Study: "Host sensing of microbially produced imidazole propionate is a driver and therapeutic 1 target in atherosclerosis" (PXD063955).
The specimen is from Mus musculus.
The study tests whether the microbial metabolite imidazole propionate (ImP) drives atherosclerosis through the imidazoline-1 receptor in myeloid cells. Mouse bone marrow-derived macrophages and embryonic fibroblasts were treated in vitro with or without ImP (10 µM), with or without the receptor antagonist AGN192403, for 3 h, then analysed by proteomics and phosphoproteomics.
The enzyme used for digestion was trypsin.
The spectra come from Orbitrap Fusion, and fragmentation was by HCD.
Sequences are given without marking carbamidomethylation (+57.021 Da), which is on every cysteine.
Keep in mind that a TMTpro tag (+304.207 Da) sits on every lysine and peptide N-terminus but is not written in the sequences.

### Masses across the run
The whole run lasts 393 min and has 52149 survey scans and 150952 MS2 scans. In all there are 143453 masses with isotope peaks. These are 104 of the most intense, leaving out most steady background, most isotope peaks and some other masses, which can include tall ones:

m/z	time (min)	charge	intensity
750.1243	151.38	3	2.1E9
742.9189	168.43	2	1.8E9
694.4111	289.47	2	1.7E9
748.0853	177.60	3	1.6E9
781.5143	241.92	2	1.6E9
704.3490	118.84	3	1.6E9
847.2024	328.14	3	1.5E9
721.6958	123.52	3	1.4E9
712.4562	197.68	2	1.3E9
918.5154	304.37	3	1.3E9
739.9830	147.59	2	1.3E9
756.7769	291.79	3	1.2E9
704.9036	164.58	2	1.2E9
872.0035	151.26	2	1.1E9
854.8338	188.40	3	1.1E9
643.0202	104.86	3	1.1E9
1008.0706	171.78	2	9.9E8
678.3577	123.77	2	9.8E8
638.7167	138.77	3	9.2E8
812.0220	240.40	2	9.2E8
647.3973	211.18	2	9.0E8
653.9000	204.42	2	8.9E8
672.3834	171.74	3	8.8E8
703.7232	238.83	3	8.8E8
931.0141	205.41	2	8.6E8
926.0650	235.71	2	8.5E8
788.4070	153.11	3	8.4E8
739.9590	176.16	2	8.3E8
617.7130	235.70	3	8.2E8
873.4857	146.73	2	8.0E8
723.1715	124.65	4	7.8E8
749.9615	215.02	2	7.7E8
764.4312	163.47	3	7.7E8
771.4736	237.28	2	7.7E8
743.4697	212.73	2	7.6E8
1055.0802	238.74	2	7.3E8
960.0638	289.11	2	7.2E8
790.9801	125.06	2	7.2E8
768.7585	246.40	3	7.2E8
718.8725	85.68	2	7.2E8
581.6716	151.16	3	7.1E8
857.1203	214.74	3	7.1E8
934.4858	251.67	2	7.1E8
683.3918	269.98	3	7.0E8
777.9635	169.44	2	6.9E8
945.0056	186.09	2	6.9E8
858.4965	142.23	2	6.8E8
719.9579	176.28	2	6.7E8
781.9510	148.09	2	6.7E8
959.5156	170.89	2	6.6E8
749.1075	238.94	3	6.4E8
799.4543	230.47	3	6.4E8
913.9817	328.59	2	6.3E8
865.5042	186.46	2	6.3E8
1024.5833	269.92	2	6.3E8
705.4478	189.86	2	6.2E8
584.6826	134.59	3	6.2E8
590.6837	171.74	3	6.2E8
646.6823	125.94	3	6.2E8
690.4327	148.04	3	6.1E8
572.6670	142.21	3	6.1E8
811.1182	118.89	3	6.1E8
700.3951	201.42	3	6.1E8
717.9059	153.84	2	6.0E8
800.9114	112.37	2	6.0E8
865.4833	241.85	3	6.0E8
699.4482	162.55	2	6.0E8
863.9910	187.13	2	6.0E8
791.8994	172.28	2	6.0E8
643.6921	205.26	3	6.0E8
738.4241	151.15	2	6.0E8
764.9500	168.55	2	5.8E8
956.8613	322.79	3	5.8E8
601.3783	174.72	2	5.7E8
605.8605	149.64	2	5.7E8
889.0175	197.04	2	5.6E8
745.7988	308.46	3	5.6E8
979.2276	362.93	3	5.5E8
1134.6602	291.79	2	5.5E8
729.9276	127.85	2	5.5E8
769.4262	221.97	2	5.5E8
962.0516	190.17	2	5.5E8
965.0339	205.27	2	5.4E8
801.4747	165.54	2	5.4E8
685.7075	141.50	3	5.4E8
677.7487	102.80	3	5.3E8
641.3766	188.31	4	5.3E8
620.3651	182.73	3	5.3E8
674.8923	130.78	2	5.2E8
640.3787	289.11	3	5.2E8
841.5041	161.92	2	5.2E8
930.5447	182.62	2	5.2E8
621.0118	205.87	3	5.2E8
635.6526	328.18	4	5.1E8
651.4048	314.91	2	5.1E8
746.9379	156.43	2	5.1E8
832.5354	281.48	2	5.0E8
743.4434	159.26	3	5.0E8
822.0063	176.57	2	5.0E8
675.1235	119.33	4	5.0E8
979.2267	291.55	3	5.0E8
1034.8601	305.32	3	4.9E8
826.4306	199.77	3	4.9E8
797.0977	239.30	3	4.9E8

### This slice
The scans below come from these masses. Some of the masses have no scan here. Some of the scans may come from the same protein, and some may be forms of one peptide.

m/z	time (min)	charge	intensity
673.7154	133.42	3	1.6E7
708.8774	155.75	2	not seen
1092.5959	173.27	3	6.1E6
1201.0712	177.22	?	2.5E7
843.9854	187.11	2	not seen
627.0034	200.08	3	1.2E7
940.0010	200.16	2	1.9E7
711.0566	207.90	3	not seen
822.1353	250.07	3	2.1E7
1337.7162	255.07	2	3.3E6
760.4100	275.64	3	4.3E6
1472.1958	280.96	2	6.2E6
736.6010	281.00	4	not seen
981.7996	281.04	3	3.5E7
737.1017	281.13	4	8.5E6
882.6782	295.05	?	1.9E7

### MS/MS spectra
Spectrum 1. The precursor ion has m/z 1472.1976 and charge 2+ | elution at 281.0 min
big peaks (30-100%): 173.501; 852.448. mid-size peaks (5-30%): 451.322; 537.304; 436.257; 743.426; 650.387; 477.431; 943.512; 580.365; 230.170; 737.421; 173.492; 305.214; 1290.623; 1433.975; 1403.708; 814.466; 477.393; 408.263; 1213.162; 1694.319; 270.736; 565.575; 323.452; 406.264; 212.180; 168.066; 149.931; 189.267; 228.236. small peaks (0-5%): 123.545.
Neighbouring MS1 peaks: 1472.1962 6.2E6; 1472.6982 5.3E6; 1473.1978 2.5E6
Fragment annotation: y_1 (451.322), y_2 (580.365), y_3 (743.426), y_4 (814.466), y_5 (943.512), y_8 (1290.623), y_9 (1403.708), b_1 (436.257), b_2 (537.304), b_3 (650.387), b_4 (737.421), b_5 (852.448), a_1 (408.263), whole tag (305.214)
Peptide candidates:
1. MTLSDPSEMDELMSEEAYEK | 99%

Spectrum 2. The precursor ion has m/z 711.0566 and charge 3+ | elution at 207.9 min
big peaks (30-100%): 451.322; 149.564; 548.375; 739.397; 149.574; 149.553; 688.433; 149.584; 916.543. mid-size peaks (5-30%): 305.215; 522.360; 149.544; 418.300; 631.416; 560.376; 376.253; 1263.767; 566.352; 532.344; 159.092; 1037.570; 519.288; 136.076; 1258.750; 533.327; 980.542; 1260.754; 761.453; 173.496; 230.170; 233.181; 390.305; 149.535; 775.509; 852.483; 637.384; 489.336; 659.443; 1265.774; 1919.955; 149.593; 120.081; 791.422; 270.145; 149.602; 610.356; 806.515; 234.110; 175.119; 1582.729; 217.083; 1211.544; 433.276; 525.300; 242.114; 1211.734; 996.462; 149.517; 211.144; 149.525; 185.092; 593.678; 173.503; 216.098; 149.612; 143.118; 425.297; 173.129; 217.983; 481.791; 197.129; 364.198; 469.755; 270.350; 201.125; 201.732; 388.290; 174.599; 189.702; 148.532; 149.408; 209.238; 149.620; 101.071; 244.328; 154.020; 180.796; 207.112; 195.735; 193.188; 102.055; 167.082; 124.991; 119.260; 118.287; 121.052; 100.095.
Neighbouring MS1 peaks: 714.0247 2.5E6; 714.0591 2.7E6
Fragment annotation: y_1 (451.322), y_2 (566.352), y_3 (637.384), b_1 (376.253), b_3 (610.356), b_4 (739.397), b_5 (852.483), b_6 (980.542), b_7 (1037.570), Imm-Q (101.071), Imm-E (102.055), Imm-F (120.081), whole tag (305.215)
Peptide candidates:
1. AFSEIQGLTDQADK | 99%

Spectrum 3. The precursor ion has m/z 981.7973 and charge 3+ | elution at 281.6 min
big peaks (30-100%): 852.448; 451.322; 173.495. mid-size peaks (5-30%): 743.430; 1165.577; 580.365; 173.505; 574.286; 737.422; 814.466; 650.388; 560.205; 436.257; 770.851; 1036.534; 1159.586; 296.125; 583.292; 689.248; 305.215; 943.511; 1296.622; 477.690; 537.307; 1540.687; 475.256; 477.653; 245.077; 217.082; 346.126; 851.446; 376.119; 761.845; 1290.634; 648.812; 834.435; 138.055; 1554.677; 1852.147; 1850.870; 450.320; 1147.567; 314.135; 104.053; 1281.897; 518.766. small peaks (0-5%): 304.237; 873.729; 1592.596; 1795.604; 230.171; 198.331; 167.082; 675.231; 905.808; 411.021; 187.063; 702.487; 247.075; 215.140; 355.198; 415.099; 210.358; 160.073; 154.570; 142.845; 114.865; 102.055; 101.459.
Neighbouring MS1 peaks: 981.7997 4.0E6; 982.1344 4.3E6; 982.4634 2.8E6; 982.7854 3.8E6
The same neutral mass as scan 1, at another charge. Shared peaks include scan 1's b_4, b_5, y_1, y_2, y_3, y_4, y_5 and y_8.
Fragment annotation: y_1 (451.322), y_2 (580.365), y_3 (743.430), y_4 (814.466), y_5 (943.511), y_7 (1159.586), y_8 (1290.634), b_1 (436.257), b_2 (537.307), b_3 (650.388), b_4 (737.422), b_5 (852.448), b_7 (1036.534), b_8 (1165.577), b_9 (1296.622), b_11 (1540.687), b_5-H2O (834.435), b_8-H2O (1147.567), TL internal (215.140), SE internal (217.082), DE internal (245.077), MD internal (247.075), PSE-H2O internal (296.125), PSE internal (314.135), SEE internal (346.126), EMD internal (376.119), PSEMD internal (560.205), PSEMDE internal (689.248), Imm-E (102.055), Imm-M (104.053), whole tag (305.215)
Peptide candidates:
1. MTLSDPSEMDELMSEEAYEK | 99%

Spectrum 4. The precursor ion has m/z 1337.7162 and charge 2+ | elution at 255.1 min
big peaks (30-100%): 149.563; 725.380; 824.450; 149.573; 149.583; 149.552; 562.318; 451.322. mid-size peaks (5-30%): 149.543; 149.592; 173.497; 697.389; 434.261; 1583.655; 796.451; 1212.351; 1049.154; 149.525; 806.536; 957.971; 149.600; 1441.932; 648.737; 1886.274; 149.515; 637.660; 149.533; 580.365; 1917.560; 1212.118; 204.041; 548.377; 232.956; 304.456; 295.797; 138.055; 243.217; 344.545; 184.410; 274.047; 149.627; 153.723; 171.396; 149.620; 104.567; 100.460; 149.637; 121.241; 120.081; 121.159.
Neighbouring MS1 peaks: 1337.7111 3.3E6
Fragment annotation: y_1 (451.322), y_2 (580.365), y_4 (806.536), b_1 (434.261), b_2 (562.318), b_3 (725.380), b_4 (824.450), a_3 (697.389), a_4 (796.451), Imm-F (120.081)
Peptide candidates:
1. EQYVPNQEFINSDLLEK | 90%

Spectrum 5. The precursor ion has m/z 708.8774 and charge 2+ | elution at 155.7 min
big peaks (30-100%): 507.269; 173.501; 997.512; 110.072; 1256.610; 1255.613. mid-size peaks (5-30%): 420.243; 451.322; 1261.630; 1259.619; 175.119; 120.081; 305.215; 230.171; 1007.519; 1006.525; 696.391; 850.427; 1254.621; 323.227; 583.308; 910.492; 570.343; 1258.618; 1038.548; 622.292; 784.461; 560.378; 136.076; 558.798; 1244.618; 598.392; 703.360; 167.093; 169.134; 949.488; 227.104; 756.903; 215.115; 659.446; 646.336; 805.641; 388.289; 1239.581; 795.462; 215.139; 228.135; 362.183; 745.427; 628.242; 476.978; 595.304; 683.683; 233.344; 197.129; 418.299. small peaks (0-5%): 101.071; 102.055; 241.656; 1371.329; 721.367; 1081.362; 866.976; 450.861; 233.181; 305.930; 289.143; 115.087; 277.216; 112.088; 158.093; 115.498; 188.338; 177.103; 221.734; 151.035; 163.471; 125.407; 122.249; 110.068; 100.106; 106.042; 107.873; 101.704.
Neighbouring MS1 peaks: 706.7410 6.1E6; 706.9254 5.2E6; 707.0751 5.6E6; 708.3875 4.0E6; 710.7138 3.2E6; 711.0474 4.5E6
Fragment annotation: y_1 (175.119), y_5 (507.269), y_6 (622.292), y_7 (721.367), y_9 (997.512), b_1 (420.243), b_2 (583.308), b_3 (696.391), b_4 (795.462), b_5 (910.492), b_7 (1038.548), y_1-NH3 (158.093), y_2-NH3 (215.115), y_3-NH3 (362.183), y_7-H2O (703.360), Imm-R-NH3 (112.088), Imm-F (120.081), Imm-Y (136.076), whole tag (305.215)
Peptide candidates:
1. DYIVDAGFGR | 99%

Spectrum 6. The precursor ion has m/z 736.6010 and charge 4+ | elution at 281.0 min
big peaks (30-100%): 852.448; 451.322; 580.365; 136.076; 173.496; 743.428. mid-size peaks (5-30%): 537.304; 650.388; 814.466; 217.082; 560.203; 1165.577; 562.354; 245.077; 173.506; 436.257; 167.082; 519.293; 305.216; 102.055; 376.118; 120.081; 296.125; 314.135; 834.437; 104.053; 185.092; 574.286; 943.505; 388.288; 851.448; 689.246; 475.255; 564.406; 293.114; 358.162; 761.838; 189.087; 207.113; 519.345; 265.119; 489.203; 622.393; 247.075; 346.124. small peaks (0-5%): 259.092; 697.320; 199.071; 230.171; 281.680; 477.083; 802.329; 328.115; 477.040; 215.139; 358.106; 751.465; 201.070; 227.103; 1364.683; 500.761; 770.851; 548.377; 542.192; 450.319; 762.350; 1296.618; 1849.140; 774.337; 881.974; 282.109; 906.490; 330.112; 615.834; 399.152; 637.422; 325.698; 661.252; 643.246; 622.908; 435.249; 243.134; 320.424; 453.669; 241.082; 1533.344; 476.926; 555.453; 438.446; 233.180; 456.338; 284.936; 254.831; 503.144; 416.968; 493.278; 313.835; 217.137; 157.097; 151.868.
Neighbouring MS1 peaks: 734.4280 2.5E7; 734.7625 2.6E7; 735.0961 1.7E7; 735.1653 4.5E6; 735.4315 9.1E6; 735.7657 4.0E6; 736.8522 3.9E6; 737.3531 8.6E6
The same neutral mass as scan 3, at another charge. The peaks in common include scan 3's b_5, b_8, b_9, y_1, y_2, y_3, y_4 and y_5.
Fragment annotation: y_1 (451.322), y_2 (580.365), y_3 (743.428), y_4 (814.466), y_5 (943.505), b_1 (436.257), b_2 (537.304), b_3 (650.388), b_5 (852.448), b_8 (1165.577), b_9 (1296.618), y_2-H2O (562.354), y_2-H2O++ (281.680), b_2-H2O (519.293), b_5-H2O (834.437), a_3 (622.393), PS-CO internal (157.097), PS-H2O internal (167.082), PS internal (185.092), SE-CO internal (189.087), SE-H2O internal (199.071), TL internal (215.139), SE internal (217.082), EE-H2O internal (241.082), EL internal (243.134), DE internal (245.077), MD internal (247.075), EE internal (259.092), YE-CO internal (265.119), YE internal (293.114), PSE-H2O internal (296.125), PSE internal (314.135), SEE-H2O internal (328.115), SEE internal (346.124), EMD-H2O internal (358.106), DEL internal (358.162), EMD internal (376.118), MDEL internal (489.203), PSEMD internal (560.203), PSEMDE internal (689.246), Imm-E (102.055), Imm-M (104.053), Imm-Y (136.076), whole tag (305.216)
Peptide candidates:
1. MTLSDPSEMDELMSEEAYEK | 99%

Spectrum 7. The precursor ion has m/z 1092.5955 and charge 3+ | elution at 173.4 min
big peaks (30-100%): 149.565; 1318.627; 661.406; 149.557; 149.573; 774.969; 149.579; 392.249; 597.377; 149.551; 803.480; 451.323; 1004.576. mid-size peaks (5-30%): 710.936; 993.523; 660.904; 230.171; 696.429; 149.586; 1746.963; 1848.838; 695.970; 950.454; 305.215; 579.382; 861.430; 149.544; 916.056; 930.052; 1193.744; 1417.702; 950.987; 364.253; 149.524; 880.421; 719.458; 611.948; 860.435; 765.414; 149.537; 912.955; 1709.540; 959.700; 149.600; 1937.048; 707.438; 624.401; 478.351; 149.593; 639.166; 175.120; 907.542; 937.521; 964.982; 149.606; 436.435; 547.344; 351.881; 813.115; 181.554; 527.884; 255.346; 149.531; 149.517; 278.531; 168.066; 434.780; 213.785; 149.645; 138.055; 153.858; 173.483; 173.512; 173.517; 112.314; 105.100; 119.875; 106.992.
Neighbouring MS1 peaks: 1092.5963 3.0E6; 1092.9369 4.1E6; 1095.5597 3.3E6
Fragment annotation: y_1 (175.120), y_9 (950.454), y_13 (1318.627), y_14 (1417.702), b_5 (1193.744), b_5++ (597.377), b_6++ (661.406), b_7++ (710.936), b_8++ (774.969), b_9++ (803.480), b_12++ (930.052), a_1 (392.249), whole tag (305.215)
Peptide candidates:
1. DKELVQVQGPGVVPGVDNESASSSIR | 90%

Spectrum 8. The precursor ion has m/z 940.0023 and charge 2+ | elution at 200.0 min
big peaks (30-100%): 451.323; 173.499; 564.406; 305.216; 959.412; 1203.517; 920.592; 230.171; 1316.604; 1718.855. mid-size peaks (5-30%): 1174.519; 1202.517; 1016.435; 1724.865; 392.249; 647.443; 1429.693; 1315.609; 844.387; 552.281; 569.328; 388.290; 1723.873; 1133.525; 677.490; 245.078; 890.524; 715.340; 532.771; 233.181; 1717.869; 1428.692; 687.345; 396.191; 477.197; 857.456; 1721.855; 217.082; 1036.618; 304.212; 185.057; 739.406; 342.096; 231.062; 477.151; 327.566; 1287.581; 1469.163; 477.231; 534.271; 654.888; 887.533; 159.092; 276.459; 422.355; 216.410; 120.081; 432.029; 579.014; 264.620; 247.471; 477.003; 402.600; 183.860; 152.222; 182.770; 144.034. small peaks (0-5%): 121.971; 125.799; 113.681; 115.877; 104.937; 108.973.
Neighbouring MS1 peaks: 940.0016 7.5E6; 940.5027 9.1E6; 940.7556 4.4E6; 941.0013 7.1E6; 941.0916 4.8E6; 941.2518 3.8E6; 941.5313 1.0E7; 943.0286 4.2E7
Fragment annotation: y_1 (451.323), y_2 (564.406), y_3 (677.490), y_5 (920.592), b_1 (392.249), b_2 (552.281), b_3 (715.340), b_4 (844.387), b_5 (959.412), b_6 (1016.435), b_7 (1202.517), b_8 (1315.609), b_9 (1428.692), b_2-H2O (534.271), a_3 (687.345), a_7 (1174.519), Imm-W (159.092), whole tag (305.216), b_7 isotope (1203.517), b_8 isotope (1316.604)
Peptide candidates:
1. SCYEDGWLIK | 99%

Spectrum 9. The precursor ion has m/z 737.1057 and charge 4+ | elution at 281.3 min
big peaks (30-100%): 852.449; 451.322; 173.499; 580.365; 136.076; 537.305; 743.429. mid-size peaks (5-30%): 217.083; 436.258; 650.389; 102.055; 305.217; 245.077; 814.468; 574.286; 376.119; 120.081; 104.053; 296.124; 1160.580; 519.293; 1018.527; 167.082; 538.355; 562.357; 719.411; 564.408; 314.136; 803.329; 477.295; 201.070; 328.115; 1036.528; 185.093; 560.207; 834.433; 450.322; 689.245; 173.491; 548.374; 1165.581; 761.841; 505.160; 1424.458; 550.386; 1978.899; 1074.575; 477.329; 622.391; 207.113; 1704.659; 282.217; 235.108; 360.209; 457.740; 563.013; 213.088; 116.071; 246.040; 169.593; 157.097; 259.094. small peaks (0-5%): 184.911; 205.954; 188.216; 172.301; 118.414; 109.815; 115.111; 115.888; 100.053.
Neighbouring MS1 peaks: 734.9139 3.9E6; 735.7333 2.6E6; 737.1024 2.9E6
Fragment annotation: y_1 (451.322), y_2 (580.365), y_3 (743.429), y_4 (814.468), b_1 (436.258), b_2 (537.305), b_3 (650.389), b_5 (852.449), b_7 (1036.528), b_8 (1165.581), y_2-H2O (562.357), b_2-H2O (519.293), b_4-H2O (719.411), b_5-H2O (834.433), b_7-H2O (1018.527), a_3 (622.391), PS-CO internal (157.097), PS-H2O internal (167.082), PS internal (185.093), AY-CO internal (207.113), DP internal (213.088), SE internal (217.083), AY internal (235.108), DE internal (245.077), EE internal (259.094), PSE-H2O internal (296.124), PSE internal (314.136), EMD internal (376.119), EMDE internal (505.160), PSEMD internal (560.207), PSEMDE internal (689.245), Imm-E (102.055), Imm-M (104.053), Imm-Y (136.076), whole tag (305.217)
Peptide candidates:
1. MTLSDPSEMDELMSEEAYEK isolated at M+2 | 99%

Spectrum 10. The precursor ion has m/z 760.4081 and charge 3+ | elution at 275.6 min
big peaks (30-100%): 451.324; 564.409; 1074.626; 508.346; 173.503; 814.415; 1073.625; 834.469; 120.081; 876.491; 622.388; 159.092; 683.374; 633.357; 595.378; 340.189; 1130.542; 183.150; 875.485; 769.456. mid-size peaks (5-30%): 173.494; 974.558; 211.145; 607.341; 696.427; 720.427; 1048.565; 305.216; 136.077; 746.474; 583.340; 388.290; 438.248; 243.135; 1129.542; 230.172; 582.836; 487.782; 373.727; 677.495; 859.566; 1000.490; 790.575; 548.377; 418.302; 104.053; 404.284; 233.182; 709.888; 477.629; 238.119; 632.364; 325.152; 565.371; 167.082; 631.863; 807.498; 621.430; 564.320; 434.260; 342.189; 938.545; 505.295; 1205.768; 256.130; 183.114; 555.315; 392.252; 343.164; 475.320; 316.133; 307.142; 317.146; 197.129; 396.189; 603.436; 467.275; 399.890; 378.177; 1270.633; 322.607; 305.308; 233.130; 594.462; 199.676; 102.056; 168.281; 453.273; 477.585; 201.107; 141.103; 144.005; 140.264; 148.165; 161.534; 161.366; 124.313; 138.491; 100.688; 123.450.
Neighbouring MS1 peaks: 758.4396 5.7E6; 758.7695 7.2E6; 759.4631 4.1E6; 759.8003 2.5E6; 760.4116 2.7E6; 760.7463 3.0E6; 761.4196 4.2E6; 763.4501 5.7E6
Fragment annotation: y_1 (451.324), y_2 (508.346), y_3 (595.378), y_4 (696.427), b_1 (392.252), b_2 (555.315), b_3 (683.374), b_4 (814.415), b_5 (1000.490), b_6 (1129.542), EPL internal (340.189), PLEL internal (453.273), Imm-E (102.056), Imm-M (104.053), Imm-Y (136.077), Imm-W (159.092), whole tag (305.216), b_6 isotope (1130.542)
Peptide candidates:
1. SYQMWEPLELTSGK isolated at M+2 | 99%

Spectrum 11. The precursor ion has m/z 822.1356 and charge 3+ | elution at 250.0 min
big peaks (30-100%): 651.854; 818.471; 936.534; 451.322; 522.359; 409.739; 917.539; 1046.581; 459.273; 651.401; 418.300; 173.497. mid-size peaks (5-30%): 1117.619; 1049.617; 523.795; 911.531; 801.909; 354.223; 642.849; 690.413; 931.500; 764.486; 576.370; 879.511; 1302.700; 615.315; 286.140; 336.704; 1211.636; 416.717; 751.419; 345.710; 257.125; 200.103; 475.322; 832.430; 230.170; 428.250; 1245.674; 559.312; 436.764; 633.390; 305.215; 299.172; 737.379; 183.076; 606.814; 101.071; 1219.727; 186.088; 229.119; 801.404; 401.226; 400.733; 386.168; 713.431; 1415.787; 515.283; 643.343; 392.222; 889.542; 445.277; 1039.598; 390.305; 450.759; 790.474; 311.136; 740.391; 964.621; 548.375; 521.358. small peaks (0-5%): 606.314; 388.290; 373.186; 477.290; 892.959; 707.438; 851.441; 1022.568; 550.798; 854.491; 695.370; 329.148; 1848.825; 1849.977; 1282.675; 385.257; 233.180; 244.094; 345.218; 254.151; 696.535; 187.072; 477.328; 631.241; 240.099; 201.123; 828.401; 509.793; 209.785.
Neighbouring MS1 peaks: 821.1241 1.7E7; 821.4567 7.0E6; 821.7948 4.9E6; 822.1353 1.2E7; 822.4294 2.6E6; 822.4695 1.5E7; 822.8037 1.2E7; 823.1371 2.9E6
Fragment annotation: none
Peptide candidates: no reliable match

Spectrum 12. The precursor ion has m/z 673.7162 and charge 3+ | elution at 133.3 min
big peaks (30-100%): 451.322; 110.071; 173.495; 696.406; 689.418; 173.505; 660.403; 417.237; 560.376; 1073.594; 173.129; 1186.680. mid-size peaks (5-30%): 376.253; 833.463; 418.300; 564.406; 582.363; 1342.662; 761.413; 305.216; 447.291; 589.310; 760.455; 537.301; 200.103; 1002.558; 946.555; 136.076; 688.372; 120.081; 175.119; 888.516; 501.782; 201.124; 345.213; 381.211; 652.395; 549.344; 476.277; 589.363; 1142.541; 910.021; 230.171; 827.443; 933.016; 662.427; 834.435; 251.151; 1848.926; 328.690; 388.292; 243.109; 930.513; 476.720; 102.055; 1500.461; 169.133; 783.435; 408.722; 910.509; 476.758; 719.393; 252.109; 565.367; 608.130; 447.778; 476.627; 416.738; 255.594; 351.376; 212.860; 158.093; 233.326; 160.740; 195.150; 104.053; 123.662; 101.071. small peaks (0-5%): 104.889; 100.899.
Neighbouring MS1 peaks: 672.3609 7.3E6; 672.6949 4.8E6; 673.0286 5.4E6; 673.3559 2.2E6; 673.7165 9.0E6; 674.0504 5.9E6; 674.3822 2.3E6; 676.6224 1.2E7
Fragment annotation: y_1 (451.322), y_2 (582.363), y_3 (696.406), y_4 (833.463), y_4++ (417.237), y_5 (946.555), b_1 (376.253), b_2 (447.291), b_3 (560.376), b_4 (689.418), b_5 (760.455), b_6 (888.516), b_7 (1002.558), b_8 (1073.594), b_9 (1186.680), b_11++ (719.393), y_4-NH3++ (408.722), AQ internal (200.103), QN internal (243.109), LH internal (251.151), HN internal (252.109), Imm-Q (101.071), Imm-E (102.055), Imm-M (104.053), Imm-H (110.071), whole tag (305.216)
Peptide candidates:
1. AALEAQNALHNMK | 99%

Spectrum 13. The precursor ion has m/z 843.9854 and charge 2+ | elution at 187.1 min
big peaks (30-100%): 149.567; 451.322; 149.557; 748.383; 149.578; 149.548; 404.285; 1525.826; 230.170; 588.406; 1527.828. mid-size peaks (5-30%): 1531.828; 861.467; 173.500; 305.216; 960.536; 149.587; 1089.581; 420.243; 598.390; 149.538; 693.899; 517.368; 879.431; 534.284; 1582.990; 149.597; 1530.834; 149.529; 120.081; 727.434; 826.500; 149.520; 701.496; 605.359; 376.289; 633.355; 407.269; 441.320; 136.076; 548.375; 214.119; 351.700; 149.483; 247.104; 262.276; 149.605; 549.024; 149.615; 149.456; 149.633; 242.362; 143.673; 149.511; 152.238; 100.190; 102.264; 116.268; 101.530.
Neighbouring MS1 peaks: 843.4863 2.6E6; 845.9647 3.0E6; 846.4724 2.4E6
Fragment annotation: y_1 (451.322), y_2 (598.390), y_3 (727.434), y_4 (826.500), b_1 (420.243), b_2 (534.284), b_3 (633.355), b_4 (748.383), b_5 (861.467), b_6 (960.536), b_7 (1089.581), a_3 (605.359), Imm-F (120.081), whole tag (305.216)
Peptide candidates:
1. DNVDLVEFK | 99%

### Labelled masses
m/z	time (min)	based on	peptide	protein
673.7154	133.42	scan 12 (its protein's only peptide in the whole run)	AALEAQNALHNMK	Celf1 (rests on one peptide)
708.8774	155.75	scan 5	DYIVDAGFGR	Nat2
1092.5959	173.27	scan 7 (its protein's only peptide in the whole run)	DKELVQVQGPGVVPGVDNESASSSIR	Pacc1 (rests on one peptide)
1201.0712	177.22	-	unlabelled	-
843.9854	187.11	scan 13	DNVDLVEFK	Nat2
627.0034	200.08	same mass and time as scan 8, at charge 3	SCYEDGWLIK	Gcsh
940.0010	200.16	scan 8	SCYEDGWLIK	Gcsh
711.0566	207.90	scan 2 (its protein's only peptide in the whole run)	AFSEIQGLTDQADK	Mga (rests on one peptide)
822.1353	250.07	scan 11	unlabelled	-
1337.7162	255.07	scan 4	EQYVPNQEFINSDLLEK	Nat2
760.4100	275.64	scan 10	SYQMWEPLELTSGK isolated at M+2	Nat2 (or a close relative)
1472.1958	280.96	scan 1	MTLSDPSEMDELMSEEAYEK	Gcsh
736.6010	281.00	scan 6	MTLSDPSEMDELMSEEAYEK	Gcsh
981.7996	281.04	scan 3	MTLSDPSEMDELMSEEAYEK	Gcsh
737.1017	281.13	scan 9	MTLSDPSEMDELMSEEAYEK isolated at M+2	Gcsh
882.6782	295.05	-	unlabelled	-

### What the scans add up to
- Scans 1, 3, 6, 8 and 9: 2 peptides of Glycine cleavage system H protein, mitochondrial (Gcsh, Q91WK5). These scans cover residues 134-163 of its 170 residues.
- Scans 4, 5, 10 and 13: 4 peptides of Arylamine N-acetyltransferase 2 (Nat2, P50295). These scans cover residues 118-141, 167-183 and 248-256 of its 290 residues. 1 of the peptides could also come from a close relative.